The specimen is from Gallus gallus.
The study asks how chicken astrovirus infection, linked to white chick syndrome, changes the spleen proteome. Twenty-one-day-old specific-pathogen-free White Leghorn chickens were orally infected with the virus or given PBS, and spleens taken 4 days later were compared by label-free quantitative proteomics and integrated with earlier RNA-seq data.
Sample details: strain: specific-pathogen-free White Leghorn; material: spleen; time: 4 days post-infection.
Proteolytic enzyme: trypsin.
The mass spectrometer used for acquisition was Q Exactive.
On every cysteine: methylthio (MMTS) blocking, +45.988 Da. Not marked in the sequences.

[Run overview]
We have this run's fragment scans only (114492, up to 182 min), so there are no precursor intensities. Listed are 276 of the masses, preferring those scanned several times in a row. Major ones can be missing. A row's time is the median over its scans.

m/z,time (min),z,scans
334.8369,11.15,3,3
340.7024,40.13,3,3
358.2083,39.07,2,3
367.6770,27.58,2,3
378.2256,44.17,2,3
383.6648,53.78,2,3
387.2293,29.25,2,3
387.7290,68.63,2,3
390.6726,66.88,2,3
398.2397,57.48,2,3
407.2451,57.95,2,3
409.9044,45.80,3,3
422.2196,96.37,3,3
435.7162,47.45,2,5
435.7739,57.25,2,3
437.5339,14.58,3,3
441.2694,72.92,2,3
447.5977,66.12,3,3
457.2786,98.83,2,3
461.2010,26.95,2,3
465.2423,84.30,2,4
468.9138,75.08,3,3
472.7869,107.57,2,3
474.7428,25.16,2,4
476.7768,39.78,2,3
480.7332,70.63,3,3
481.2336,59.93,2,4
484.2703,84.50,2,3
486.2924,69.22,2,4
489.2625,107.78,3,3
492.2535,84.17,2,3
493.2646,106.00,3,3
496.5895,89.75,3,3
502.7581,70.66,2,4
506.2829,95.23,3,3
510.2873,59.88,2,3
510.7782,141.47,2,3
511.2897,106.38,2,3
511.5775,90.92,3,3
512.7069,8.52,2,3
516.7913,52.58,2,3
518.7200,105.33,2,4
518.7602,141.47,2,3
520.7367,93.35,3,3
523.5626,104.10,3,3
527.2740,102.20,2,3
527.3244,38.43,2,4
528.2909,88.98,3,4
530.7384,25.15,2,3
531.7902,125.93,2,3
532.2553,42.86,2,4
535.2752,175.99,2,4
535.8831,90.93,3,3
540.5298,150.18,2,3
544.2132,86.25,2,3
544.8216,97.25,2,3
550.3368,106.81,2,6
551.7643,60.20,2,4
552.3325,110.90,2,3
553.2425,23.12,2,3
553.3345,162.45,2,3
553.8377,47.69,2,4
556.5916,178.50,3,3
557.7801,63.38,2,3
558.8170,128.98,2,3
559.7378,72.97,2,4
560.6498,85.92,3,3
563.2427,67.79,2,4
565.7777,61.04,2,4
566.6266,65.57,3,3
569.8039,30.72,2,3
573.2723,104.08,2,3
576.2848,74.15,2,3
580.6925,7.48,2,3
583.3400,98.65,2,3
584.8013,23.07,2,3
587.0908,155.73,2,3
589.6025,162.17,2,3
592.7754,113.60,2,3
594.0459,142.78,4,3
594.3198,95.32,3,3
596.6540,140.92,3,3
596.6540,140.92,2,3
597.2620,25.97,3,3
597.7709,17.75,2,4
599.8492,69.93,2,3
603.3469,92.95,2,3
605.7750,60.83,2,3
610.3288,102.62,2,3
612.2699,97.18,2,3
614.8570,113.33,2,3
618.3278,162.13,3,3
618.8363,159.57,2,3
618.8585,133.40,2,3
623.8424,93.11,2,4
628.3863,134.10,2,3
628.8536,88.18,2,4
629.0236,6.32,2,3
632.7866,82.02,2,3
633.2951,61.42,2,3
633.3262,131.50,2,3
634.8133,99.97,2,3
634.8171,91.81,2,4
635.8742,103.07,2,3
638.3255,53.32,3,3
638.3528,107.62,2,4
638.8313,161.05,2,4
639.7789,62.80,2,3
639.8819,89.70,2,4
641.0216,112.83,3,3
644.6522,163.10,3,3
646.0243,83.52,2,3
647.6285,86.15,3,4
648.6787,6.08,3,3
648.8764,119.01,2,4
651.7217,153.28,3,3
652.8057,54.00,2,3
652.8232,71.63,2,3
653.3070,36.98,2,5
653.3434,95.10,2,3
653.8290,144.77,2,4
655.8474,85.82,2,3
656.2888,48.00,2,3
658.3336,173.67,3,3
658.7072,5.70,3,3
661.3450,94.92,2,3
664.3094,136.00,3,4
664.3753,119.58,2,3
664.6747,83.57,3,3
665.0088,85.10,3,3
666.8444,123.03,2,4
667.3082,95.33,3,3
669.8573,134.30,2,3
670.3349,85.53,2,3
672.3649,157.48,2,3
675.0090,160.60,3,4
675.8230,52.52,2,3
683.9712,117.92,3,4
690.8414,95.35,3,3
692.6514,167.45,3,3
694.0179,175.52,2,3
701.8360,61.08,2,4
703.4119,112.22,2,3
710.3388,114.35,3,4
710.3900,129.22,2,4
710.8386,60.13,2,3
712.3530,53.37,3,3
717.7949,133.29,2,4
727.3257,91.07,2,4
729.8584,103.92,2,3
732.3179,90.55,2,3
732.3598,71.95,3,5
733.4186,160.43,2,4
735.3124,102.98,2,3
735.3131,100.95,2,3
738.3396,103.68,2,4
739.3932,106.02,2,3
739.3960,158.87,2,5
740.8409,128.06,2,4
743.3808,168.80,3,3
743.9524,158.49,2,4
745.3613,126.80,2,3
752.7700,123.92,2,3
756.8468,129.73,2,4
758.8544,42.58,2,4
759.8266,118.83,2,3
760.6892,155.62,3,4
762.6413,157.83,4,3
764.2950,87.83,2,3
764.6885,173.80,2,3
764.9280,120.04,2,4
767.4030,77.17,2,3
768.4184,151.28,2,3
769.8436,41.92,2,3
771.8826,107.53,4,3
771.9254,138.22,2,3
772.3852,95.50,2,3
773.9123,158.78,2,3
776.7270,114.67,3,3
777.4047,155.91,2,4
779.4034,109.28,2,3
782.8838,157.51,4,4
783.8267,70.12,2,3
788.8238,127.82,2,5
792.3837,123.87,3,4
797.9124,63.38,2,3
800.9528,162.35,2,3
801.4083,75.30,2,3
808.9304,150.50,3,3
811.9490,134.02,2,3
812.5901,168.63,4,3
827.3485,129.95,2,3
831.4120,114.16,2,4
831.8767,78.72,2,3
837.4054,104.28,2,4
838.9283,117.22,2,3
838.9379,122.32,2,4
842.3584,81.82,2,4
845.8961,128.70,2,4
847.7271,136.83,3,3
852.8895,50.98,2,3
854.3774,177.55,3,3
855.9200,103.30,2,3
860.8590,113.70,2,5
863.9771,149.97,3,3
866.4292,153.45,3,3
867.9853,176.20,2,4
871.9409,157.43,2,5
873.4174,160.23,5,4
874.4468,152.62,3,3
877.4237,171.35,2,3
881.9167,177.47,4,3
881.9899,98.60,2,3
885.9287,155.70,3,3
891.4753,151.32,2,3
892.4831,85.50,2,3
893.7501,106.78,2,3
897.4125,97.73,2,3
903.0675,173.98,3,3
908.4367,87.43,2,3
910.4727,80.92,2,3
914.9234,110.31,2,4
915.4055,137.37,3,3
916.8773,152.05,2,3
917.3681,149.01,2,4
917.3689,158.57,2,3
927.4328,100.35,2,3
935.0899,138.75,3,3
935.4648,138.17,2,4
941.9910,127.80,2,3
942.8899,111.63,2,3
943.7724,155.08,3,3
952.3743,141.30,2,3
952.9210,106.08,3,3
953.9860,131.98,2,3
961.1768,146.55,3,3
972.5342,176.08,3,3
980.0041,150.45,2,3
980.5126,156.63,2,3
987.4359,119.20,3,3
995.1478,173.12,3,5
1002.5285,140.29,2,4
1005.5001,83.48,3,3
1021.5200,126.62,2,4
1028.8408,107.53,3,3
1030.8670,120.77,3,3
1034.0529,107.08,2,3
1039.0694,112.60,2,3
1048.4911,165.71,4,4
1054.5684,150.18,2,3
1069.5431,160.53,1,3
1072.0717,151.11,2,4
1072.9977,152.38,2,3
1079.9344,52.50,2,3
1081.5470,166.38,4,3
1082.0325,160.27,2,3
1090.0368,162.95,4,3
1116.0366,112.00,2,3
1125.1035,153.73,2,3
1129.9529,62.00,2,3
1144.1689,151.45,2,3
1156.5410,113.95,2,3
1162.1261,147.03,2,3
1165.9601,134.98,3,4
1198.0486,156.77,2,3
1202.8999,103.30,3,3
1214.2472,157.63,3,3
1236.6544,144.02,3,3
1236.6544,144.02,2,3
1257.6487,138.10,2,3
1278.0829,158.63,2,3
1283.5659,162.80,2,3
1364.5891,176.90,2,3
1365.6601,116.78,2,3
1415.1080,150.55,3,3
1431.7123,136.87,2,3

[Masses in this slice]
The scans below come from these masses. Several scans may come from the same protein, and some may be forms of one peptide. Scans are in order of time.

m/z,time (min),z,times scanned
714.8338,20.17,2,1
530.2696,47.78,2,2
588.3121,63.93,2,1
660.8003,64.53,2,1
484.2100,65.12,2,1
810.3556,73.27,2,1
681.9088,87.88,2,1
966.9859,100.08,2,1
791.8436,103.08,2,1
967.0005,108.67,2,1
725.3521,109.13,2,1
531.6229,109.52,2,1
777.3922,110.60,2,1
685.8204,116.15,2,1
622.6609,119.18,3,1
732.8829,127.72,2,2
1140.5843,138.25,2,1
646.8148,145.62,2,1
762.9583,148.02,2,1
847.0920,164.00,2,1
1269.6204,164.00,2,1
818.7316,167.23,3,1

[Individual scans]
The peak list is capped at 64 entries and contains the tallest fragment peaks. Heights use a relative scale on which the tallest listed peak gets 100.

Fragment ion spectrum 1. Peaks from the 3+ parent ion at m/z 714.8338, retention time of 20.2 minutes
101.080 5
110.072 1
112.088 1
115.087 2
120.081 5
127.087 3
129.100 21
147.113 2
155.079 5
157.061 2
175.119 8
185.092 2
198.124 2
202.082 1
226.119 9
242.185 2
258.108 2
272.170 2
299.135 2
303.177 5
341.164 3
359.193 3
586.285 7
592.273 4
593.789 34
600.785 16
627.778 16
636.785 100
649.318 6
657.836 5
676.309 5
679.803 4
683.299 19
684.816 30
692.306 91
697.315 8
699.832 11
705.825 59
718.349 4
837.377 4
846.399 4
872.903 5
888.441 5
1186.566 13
Putative IDs: not identified

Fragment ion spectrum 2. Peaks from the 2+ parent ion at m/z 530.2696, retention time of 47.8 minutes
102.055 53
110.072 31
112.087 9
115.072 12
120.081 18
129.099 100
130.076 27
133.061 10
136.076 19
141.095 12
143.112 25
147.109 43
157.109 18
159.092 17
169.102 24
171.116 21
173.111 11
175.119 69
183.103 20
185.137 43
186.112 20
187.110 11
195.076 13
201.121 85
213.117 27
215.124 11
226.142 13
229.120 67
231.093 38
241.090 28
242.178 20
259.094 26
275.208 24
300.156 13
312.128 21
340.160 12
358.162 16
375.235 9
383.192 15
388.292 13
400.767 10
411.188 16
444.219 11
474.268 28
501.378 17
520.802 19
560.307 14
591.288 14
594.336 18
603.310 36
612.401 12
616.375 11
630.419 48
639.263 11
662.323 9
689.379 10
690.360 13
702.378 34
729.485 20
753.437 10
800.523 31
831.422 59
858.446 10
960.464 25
Putative IDs:
1. VEEVEALDR [99%]
From: Alpha-1,4 glucan phosphorylase (RCJMB04_2f16, Q5ZME4)
Ions assigned: E immonium 102.06; R-NH3 immonium 112.09; y1-H2O 157.11; y1 175.12; a2 201.12; b2 229.12; int(VEA) 300.16; b3 358.16; y4 474.27; y5 603.31; y6 702.38; y7 831.42; y8 960.46

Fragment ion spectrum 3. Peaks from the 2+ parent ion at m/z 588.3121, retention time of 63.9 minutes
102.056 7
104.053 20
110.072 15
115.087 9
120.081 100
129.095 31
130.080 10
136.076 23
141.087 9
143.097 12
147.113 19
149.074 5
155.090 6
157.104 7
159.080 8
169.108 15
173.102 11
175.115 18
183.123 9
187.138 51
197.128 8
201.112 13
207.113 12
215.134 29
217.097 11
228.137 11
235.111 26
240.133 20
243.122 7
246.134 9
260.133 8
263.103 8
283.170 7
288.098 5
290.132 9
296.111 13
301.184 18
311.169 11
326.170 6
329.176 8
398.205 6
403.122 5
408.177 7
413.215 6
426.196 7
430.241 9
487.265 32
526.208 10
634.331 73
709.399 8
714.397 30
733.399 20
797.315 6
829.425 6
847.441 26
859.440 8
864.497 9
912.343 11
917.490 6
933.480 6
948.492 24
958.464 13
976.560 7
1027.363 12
Putative IDs:
1. AGVTNVFGPGTR [99%]
From: Methylmalonyl-CoA mutase, mitochondrial (MUT, A0A8V0Y0K4)
Ions assigned: F immonium 120.08; b3 228.14; b4-H2O 311.17; y4-NH3 413.22; b5-NH3 426.20; y4 430.24; y5 487.27; y6 634.33; y7 733.40; y8-H2O 829.43; y8 847.44; y9 948.49

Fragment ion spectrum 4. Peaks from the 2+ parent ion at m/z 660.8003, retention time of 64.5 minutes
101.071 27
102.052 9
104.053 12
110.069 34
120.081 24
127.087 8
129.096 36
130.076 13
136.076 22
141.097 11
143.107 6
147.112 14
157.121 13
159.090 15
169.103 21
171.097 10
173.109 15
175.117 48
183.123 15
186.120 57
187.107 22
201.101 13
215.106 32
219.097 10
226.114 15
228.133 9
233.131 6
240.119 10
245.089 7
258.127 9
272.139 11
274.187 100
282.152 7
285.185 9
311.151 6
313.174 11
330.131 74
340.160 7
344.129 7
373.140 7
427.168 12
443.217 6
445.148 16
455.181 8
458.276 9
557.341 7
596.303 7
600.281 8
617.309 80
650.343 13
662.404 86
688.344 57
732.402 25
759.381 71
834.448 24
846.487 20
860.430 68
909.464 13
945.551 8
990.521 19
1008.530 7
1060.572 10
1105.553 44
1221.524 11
Putative IDs:
1. VDDMTAAPMDVR [99%]
From: Replication factor A protein 2 (RPA2, A0A8V0YNM4)
Ions assigned: M immonium 104.05; y1 175.12; a2 187.11; b2 215.11; y2 274.19; b3 330.13; int(PMD) 344.13; y5-NH3 600.28; y5 617.31; y6 688.34; y7 759.38; y8 860.43; y11 1221.52

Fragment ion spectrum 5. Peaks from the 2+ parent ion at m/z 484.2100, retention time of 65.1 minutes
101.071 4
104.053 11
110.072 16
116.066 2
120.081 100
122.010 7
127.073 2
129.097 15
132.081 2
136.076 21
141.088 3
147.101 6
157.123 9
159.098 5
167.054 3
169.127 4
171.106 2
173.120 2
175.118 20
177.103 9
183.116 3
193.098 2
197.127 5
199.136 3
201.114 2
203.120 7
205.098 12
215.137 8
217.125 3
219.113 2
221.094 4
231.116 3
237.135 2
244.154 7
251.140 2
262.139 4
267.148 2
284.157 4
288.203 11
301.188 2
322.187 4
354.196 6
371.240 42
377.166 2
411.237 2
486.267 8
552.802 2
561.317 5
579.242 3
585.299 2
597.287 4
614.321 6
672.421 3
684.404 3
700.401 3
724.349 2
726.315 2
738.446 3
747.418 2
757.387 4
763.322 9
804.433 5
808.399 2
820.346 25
Putative IDs:
1. FGCQDPVR [99%]
From: Alpha-1,4 glucan phosphorylase (RCJMB04_2f16, Q5ZME4)
Ions assigned: Q immonium 101.07; F immonium 120.08; y1 175.12; a2 177.10; int(PV) 197.13; b2 205.10; y3 371.24; y4 486.27; y5 614.32; y6 763.32; y7 820.35

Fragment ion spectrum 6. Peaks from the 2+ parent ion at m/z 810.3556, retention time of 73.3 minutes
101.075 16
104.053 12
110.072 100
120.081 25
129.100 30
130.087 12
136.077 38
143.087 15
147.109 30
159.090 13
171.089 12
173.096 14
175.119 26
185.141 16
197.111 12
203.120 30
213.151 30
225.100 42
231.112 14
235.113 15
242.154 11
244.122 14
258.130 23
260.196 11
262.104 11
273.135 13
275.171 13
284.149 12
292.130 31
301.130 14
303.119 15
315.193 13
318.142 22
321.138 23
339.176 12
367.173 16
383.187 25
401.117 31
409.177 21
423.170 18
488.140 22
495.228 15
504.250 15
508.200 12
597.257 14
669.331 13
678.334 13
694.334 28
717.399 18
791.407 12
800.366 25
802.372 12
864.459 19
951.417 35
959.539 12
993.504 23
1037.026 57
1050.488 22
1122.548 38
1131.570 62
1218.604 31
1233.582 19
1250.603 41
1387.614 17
Putative IDs:
1. NCHSPEGMSLQELK via the M+1 peak [75%]
From: Replication factor A protein 2 (RPA2, A0A8V0YNM4), if the peptide is right
Ions assigned: M immonium 104.05; H immonium 110.07; y1-NH3 130.09; y2 260.20; b4 488.14; y12-H2O 2+ 669.33; y12 2+ 678.33; y10 1131.57; y11 1218.60

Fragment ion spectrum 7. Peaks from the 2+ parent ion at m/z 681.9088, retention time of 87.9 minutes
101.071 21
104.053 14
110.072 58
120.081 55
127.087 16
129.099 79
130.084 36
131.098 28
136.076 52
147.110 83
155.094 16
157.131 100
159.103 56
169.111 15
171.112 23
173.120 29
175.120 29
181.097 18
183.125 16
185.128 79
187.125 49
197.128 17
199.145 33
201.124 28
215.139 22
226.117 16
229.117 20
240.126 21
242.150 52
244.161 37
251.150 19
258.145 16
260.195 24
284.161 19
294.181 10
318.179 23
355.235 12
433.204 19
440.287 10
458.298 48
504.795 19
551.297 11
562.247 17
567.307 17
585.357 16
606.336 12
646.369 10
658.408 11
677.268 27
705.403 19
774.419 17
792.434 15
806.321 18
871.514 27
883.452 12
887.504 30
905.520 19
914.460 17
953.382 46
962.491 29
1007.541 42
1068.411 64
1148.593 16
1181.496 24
Putative IDs:
1. LQLHNVSIPTIK [99%]
From: Replication factor A protein 2 (RPA2, A0A8V0YNM4)
Ions assigned: Q immonium 101.07; H immonium 110.07; y1 147.11; b2 242.15; y2 260.20; b3 355.24; y4-H2O 440.29; y4 458.30; y9 2+ 504.80; b5 606.34; y6 658.41; b6 705.40; b7-H2O 774.42; b7 792.43; y8 871.51; b8-H2O 887.50; b8 905.52

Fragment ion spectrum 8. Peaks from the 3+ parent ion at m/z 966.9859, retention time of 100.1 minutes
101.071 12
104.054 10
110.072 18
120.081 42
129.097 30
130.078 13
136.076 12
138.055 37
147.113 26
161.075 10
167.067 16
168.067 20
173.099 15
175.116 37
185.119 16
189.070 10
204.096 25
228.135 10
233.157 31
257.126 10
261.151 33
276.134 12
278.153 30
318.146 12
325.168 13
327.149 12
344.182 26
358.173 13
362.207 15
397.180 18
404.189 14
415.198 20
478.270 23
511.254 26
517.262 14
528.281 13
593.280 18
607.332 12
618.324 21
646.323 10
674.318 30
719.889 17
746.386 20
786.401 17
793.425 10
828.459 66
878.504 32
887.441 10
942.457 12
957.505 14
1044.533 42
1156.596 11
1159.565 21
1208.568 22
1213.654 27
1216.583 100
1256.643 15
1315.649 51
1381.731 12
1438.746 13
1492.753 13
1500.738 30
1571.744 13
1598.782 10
Putative IDs: no reliable match
Several fragments fit a peptide of similar m/z: FLTAGQVGDSEPLTLNDR (2+), giving b3 362.21; y3 404.19; b6 618.32; y7 828.46; y8 957.51; y9 1044.53; y10 1159.57; y11 1216.58; b13 1315.65; y14 1500.74

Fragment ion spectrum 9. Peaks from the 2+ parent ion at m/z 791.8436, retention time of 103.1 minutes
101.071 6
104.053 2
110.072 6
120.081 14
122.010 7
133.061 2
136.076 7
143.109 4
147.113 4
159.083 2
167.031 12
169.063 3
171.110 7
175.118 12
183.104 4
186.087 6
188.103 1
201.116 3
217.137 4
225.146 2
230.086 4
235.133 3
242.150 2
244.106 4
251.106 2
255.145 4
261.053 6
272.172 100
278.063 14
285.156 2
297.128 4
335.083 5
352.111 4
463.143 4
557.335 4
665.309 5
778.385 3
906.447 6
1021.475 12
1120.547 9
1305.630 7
Putative IDs:
1. CQGQVDQLFMDPR [99%]
From: Alpha-1,4 glucan phosphorylase (RCJMB04_2f16, Q5ZME4)
Ions assigned: Q immonium 101.07; M immonium 104.05; F immonium 120.08; a1 122.01; y1 175.12; int(QG) 186.09; int(QL) 242.15; y2-NH3 255.15; y2 272.17; b2 278.06; int(GQV) 285.16; b3 335.08; b4 463.14; y5 665.31; y6 778.39; y7 906.45; y8 1021.48; y9 1120.55; y11 1305.63

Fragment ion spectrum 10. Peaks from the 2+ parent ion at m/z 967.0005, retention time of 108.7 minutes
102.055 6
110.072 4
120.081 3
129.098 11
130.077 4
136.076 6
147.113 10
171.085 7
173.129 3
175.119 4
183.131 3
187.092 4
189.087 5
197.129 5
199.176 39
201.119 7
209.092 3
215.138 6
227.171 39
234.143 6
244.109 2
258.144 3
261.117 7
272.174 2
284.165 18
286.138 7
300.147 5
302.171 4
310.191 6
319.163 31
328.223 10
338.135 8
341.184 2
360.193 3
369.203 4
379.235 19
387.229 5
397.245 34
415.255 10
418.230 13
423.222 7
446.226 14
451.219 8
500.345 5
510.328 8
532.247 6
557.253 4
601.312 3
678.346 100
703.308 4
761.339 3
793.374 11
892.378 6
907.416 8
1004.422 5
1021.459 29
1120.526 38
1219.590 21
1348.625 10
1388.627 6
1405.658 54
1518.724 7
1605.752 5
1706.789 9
Putative IDs:
1. LITSIGEVVNNDPYVGDK [99%]
From: Alpha-1,4 glucan phosphorylase (RCJMB04_2f16, Q5ZME4)
Ions assigned: E immonium 102.06; Y immonium 136.08; y1 147.11; int(TS) 189.09; int(IT-H2O) 197.13; int(IT) 215.14; int(SIG) 258.14; int(GEV) 286.14; int(ITS) 302.17; y3 319.16; b3 328.22; int(PYV) 360.19; b4-H2O 397.25; b4 415.26; y4 418.23; b5-H2O 510.33; y6 678.35; y7 793.37; y8 907.42; y9-NH3 1004.42; y9 1021.46; y10 1120.53; y11 1219.59; y12 1348.63; y13-NH3 1388.63; y13 1405.66

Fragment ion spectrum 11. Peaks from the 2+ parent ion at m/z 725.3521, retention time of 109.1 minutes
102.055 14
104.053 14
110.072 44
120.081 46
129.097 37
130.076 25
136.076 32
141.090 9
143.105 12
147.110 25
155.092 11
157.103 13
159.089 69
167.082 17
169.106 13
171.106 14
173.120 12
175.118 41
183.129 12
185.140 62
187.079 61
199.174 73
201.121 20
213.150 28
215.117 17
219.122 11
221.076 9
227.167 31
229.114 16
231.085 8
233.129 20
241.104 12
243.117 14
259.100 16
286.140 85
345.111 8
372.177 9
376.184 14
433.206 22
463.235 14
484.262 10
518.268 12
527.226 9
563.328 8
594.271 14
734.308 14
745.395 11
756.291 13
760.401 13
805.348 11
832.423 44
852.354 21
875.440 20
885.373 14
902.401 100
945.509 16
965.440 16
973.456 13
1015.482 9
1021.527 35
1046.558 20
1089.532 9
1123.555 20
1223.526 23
Putative IDs:
1. LIEEIEEMGGMAK [90%]
From: Methylmalonyl-CoA mutase, mitochondrial (MUT, A0A8V0Y0K4)
Ions assigned: E immonium 102.06; M immonium 104.05; y1 147.11; y2-NH3 201.12; y5 463.24; y6 594.27; y8 852.35; y9 965.44; y11 1223.53

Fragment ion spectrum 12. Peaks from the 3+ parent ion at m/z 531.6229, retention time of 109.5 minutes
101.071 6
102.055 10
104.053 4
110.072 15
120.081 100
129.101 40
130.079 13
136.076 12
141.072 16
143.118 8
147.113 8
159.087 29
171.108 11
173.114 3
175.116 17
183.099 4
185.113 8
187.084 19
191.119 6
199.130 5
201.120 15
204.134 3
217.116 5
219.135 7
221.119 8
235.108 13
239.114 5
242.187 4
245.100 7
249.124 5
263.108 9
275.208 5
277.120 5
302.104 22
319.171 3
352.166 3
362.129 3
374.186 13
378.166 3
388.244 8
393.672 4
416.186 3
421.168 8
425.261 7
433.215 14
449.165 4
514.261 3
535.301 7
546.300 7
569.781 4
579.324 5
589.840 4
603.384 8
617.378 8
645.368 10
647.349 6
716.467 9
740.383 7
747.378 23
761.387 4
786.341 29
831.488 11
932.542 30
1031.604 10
Putative IDs:
1. IGEDFVTDLSQLKK [99%]
From: Alpha-1,4 glucan phosphorylase (RCJMB04_2f16, Q5ZME4)
Ions assigned: Q immonium 101.07; E immonium 102.06; F immonium 120.08; y1-H2O 129.10; a2 143.12; y1 147.11; y2 275.21; int(GEDF) 449.17; y10 2+ 589.84; y5 603.38; y11 2+ 647.35; y6 716.47; y13 2+ 740.38; y7 831.49; y8 932.54; y9 1031.60

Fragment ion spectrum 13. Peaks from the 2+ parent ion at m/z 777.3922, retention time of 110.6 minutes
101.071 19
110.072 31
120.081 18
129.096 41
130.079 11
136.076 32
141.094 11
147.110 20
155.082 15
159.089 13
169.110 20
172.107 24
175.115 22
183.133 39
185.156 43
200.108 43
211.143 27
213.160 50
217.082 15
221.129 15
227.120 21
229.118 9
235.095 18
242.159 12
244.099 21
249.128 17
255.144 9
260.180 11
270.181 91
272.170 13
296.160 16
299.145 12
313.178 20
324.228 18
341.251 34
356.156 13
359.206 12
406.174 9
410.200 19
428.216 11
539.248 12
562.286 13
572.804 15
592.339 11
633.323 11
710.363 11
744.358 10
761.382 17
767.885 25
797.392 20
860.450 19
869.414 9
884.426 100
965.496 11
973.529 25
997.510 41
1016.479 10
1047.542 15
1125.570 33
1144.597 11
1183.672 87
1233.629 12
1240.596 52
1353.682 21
Putative IDs:
1. QAIDQISSGFFSPR via the M+1 peak [99%]
From: Alpha-1,4 glucan phosphorylase (RCJMB04_2f16, Q5ZME4)
Ions assigned: a1 101.07; F immonium 120.08; a2 172.11; y2-NH3 255.14; y2 272.17; b3-NH3 296.16; y3 359.21; b4-H2O 410.20; b4 428.22; b5-NH3 539.25; y6 710.36; parent-H2O 2+ 767.89; y7 797.39; y8 884.43; y9 997.51; y10 1125.57; y11 1240.60; y12 1353.68

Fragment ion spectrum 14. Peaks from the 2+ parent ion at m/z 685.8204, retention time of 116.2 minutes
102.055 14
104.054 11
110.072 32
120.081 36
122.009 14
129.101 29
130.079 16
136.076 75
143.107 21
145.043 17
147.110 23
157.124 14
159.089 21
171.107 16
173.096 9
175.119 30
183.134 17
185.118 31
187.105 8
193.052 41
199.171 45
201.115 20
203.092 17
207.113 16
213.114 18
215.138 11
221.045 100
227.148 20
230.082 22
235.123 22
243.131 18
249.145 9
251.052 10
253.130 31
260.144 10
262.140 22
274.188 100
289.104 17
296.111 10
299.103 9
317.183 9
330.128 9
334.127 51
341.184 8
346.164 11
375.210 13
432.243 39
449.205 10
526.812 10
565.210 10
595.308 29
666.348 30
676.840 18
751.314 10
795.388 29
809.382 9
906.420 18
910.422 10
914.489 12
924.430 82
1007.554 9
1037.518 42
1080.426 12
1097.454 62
Putative IDs:
1. CALIEEAYGLDK [99%]
From: Importin subunit alpha-5 (KPNA1, Q5ZML1)
Ions assigned: E immonium 102.06; a1 122.01; y1-H2O 129.10; Y immonium 136.08; b2 221.05; y2 262.14; int(EEA) 330.13; b3 334.13; y4 432.24; int(YGLD) 449.21; y5 595.31; y6 666.35; y7 795.39; y8-H2O 906.42; y8 924.43; y9 1037.52

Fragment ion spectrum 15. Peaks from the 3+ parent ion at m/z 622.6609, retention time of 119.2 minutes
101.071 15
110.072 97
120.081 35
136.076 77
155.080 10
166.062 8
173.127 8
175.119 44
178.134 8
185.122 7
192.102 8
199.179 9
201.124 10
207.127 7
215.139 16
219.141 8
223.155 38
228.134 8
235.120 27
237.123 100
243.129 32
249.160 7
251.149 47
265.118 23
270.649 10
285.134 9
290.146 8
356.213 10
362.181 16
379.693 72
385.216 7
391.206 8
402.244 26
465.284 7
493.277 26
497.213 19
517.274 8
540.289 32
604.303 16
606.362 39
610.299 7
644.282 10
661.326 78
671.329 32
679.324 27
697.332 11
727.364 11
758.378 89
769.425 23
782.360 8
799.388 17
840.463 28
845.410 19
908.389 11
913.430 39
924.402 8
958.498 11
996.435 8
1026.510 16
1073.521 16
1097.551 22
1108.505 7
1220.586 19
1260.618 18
Putative IDs:
1. HLEIIYALNQMHLDR [99%]
From: Alpha-1,4 glucan phosphorylase (RCJMB04_2f16, Q5ZME4)
Ions assigned: Q immonium 101.07; H immonium 110.07; Y immonium 136.08; y1 175.12; a2 223.16; int(LN) 228.13; b2 251.15; y4 2+ 270.65; y2 290.15; b3-H2O 362.18; b6 2+ 385.22; a4 465.28; b4 493.28; y4 540.29; b5 606.36; y5 671.33; b6 769.43; y6-NH3 782.36; y6 799.39; b7 840.46; y7 913.43; y8 1026.51; y9 1097.55; y10 1260.62

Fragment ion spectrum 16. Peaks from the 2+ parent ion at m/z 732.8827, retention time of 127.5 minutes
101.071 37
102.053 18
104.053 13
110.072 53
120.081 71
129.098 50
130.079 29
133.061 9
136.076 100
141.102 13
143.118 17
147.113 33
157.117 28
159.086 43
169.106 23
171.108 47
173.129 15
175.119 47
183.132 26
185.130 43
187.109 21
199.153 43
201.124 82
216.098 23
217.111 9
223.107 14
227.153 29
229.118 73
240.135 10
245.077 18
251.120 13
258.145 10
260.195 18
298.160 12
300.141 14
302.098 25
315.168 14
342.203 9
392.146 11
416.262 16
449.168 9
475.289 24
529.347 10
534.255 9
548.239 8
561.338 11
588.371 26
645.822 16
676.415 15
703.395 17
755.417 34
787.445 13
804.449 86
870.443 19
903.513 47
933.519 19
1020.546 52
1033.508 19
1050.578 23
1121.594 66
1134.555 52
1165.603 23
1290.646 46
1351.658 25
Compared with scan 12, this peptide measures about 128.10 Da lighter. Recurring here: that scan's y1. Shifted by that mass: scan 12's y5 to 475.29 (y4 here), y6 to 588.37 (y5 here), y7 to 703.40 (y6 here), y8 to 804.45 (y7 here), y9 to 903.51 (y8 here).
Putative IDs:
1. IGEDFVTDLSQLK [99%]
From: Alpha-1,4 glucan phosphorylase (RCJMB04_2f16, Q5ZME4)
Ions assigned: Q immonium 101.07; F immonium 120.08; a2 143.12; y1 147.11; y2 260.20; int(GED) 302.10; int(EDF) 392.15; int(GEDF) 449.17; y4 475.29; y5 588.37; y6 703.40; y7 804.45; y8 903.51; y9 1050.58; y10 1165.60; y12 1351.66

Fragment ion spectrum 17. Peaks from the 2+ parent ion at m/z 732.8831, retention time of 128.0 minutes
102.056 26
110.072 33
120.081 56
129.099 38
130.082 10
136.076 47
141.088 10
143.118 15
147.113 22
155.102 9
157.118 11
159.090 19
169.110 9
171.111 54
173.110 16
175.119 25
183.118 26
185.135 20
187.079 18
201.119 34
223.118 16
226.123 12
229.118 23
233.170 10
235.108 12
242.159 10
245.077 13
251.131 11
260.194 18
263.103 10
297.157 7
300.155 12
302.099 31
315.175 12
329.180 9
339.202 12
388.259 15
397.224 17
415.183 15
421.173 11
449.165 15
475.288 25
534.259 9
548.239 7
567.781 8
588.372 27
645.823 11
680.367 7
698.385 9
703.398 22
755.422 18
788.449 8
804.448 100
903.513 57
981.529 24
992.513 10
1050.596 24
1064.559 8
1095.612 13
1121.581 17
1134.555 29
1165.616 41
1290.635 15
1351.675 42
The same precursor as scan 16. Shared peaks include that scan's y4, y5, y6, y7, y8, y9, y10 and y12.
Putative IDs:
1. IGEDFVTDLSQLK [99%]
From: Alpha-1,4 glucan phosphorylase (RCJMB04_2f16, Q5ZME4)
Ions assigned: E immonium 102.06; F immonium 120.08; a2 143.12; y1 147.11; b2 171.11; int(DL) 229.12; int(DF-CO) 235.11; int(ED) 245.08; y2 260.19; int(DF) 263.10; b3 300.16; int(GED) 302.10; int(LSQ) 329.18; y3 388.26; b4 415.18; int(GEDF) 449.17; y4 475.29; y5 588.37; y6 703.40; y7 804.45; y8 903.51; y9 1050.60; y10 1165.62; y12 1351.68

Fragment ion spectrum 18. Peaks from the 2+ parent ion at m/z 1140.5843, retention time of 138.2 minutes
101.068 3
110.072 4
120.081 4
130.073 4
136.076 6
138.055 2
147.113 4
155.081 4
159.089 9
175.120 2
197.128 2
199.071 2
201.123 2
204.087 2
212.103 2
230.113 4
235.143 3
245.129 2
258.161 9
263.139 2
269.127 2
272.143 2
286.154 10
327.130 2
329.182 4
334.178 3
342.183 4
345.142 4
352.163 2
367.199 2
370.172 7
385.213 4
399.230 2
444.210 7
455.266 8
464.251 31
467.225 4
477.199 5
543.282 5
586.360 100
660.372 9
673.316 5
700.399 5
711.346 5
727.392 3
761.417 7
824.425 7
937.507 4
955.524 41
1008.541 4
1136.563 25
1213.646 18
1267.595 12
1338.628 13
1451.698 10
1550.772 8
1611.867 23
Putative IDs:
1. WVDTQVVLAMPYDTPVPGYK via the M+1 peak [90%]
From: Alpha-1,4 glucan phosphorylase (RCJMB04_2f16, Q5ZME4)
Ions assigned: Y immonium 136.08; y1 147.11; W immonium 159.09; a2 258.16; b2 286.15; int(DTQ-H2O) 327.13; int(TQV) 329.18; int(DTQ) 345.14; y3 367.20; int(VDTQ) 444.21; y4 464.25; int(PYDT) 477.20; y6 660.37; int(PYDTPV) 673.32; b6-H2O 711.35; y7 761.42; y10 1136.56; y11 1267.60; y12 1338.63; y13 1451.70; y14 1550.77

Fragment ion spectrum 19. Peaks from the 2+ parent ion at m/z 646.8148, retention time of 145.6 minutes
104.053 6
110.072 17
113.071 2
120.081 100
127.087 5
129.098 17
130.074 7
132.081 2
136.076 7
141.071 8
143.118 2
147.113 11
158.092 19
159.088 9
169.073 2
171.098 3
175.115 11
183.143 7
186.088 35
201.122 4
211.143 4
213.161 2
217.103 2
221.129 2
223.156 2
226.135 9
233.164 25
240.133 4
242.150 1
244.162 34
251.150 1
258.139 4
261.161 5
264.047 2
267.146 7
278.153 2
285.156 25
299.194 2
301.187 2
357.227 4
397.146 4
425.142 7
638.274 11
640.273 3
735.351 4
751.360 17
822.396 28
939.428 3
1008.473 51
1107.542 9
Putative IDs:
1. NAVWALSNLCR [99%]
From: Importin subunit alpha-5 (KPNA1, Q5ZML1)
Ions assigned: a2 158.09; b2 186.09; b3-H2O 267.15; b3 285.16; y5 638.27; y6 751.36; y7 822.40; y8 1008.47; y9 1107.54

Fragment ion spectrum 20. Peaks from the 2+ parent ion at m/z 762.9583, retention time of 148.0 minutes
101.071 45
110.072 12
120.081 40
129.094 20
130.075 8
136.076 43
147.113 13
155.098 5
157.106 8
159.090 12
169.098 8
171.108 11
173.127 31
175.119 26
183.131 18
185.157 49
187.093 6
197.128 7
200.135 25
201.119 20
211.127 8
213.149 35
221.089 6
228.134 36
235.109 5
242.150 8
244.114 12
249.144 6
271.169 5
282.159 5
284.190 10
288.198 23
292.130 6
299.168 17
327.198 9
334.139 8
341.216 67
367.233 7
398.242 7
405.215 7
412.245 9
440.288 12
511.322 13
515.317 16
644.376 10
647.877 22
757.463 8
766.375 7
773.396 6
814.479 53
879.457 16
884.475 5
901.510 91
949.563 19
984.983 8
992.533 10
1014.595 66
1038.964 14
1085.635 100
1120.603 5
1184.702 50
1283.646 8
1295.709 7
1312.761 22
Putative IDs:
1. IVQVALSGLENILR [99%]
From: Importin subunit alpha-5 (KPNA1, Q5ZML1)
Ions assigned: Q immonium 101.07; y1 175.12; int(VQ) 228.13; b3 341.22; int(VQVA) 398.24; b4 440.29; b5 511.32; y5 644.38; y12-H2O 2+ 647.88; y6 757.46; y7 814.48; y8-NH3 884.48; y8 901.51; y9 1014.60; y10 1085.64; y11 1184.70; y12 1312.76

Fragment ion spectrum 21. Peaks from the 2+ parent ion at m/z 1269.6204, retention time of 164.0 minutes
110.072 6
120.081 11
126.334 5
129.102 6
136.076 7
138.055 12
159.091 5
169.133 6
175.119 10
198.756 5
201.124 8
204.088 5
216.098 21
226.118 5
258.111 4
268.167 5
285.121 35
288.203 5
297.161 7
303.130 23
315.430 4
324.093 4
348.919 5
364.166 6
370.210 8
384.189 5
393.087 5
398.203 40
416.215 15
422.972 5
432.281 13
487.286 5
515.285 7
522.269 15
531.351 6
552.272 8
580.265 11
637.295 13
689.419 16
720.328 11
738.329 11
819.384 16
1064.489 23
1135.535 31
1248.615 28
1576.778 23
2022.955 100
Putative IDs:
1. SQSIVPCTVSQLLAAEQVDEAFR via the M+1 peak [99%]
From: Replication factor A protein 2 (RPA2, A0A8V0YNM4)
Ions assigned: F immonium 120.08; y1 175.12; int(SI) 201.12; b2 216.10; b3-H2O 285.12; b3 303.13; b4-H2O 398.20; b4 416.22; a5 487.29; b5 515.29; y4 522.27; y5 637.30; y9 1064.49; y10 1135.54; y11 1248.62; y14 1576.78; y18 2022.96

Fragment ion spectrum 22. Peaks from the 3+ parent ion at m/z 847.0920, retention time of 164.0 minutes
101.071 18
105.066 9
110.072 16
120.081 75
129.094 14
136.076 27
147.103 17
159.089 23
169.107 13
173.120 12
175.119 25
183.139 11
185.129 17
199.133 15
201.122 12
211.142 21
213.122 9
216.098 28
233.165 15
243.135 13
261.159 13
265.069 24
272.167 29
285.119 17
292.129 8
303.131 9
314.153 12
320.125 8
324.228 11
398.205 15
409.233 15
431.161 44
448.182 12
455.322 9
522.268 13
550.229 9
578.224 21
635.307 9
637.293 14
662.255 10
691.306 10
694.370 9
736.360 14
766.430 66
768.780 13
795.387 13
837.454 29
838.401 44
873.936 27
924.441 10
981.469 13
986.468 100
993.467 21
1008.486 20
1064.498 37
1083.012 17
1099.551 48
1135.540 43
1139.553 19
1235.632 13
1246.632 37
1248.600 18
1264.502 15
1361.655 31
Putative IDs:
1. SQSIVPCTVSQLLAAEQVDEAFR via the M+2 peak [90%]
From: Replication factor A protein 2 (RPA2, A0A8V0YNM4)
Ions assigned: Q immonium 101.07; F immonium 120.08; y1 175.12; b2 216.10; b3-H2O 285.12; b3 303.13; b4-H2O 398.21; y4 522.27; y5 637.29; y6 736.36; y8 993.47; y9 1064.50; y10 1135.54

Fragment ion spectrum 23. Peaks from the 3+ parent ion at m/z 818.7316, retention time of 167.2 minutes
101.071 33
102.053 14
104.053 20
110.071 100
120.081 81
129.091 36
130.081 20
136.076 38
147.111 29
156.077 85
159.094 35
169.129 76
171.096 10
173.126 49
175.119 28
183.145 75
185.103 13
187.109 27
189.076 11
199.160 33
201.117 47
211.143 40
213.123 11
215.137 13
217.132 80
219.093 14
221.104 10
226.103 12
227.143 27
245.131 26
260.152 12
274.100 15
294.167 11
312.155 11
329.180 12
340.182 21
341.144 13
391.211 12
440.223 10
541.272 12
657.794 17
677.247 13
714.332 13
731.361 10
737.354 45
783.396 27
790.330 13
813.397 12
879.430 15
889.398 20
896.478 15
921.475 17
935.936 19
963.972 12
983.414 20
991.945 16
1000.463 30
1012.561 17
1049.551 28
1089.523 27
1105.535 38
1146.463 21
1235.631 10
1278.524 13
Putative IDs:
1. IMPLENMNEFTTHILETVNAH [99%]
From: Replication factor A protein 2 (RPA2, A0A8V0YNM4)
Ions assigned: M immonium 104.05; H immonium 110.07; F immonium 120.08; y1 156.08; b2 245.13; y4 440.22; y5 541.27; y19 3+ 737.35; y7 783.40; y14 2+ 813.40; y8 896.48; y16 2+ 935.94; y17-NH3 2+ 991.95; y17 2+ 1000.46; y19 2+ 1105.54; y11 1235.63

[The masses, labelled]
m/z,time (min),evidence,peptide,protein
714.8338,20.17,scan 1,unknown,-
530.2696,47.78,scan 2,VEEVEALDR,"Alpha-1,4 glucan phosphorylase (Q5ZME4)"
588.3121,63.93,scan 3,AGVTNVFGPGTR,MUT
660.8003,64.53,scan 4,VDDMTAAPMDVR,RPA2
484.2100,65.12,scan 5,FGCQDPVR,"Alpha-1,4 glucan phosphorylase (Q5ZME4)"
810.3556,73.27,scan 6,NCHSPEGMSLQELK via the M+1 peak (uncertain),"RPA2, if the peptide is right"
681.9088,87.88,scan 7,LQLHNVSIPTIK,RPA2
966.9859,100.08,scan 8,unknown,-
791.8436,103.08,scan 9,CQGQVDQLFMDPR,"Alpha-1,4 glucan phosphorylase (Q5ZME4)"
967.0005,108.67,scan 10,LITSIGEVVNNDPYVGDK,"Alpha-1,4 glucan phosphorylase (Q5ZME4)"
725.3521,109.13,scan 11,LIEEIEEMGGMAK,MUT
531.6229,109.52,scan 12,IGEDFVTDLSQLKK,"Alpha-1,4 glucan phosphorylase (Q5ZME4)"
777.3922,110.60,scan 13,QAIDQISSGFFSPR via the M+1 peak,"Alpha-1,4 glucan phosphorylase (Q5ZME4)"
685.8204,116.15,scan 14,CALIEEAYGLDK,KPNA1
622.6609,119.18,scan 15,HLEIIYALNQMHLDR,"Alpha-1,4 glucan phosphorylase (Q5ZME4)"
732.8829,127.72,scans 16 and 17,IGEDFVTDLSQLK,"Alpha-1,4 glucan phosphorylase (Q5ZME4)"
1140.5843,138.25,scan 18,WVDTQVVLAMPYDTPVPGYK via the M+1 peak,"Alpha-1,4 glucan phosphorylase (Q5ZME4)"
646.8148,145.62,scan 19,NAVWALSNLCR,KPNA1
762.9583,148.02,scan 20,IVQVALSGLENILR,KPNA1
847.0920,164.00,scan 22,SQSIVPCTVSQLLAAEQVDEAFR via the M+2 peak,RPA2
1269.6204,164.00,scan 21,SQSIVPCTVSQLLAAEQVDEAFR via the M+1 peak,RPA2
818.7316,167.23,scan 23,IMPLENMNEFTTHILETVNAH,RPA2

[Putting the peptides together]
- Scans 2, 5, 9, 10, 12, 13, 15, 16, 17 and 18: 9 peptides of Alpha-1,4 glucan phosphorylase (RCJMB04_2f16, Q5ZME4). These scans cover residues 216-235, 317-324, 400-414, 508-521, 623-640, 716-724, 741-754 and 784-796 of its 843 residues.
- Scans 3 and 11: 2 peptides of Methylmalonyl-CoA mutase, mitochondrial (MUT, A0A8V0Y0K4). These scans cover residues 505-517 and 776-787 of its 810 residues.
- Scans 4, 7, 21, 22 and 23: 4 peptides of Replication factor A protein 2 (RPA2, A0A8V0YNM4). These scans cover residues 41-63, 92-103, 144-164 and 229-240 of its 267 residues. Scan 6 may belong here too.
- Scans 14, 19 and 20: 3 peptides of Importin subunit alpha-5 (KPNA1, Q5ZML1). These scans cover residues 231-241, 439-452 and 469-480 of its 538 residues.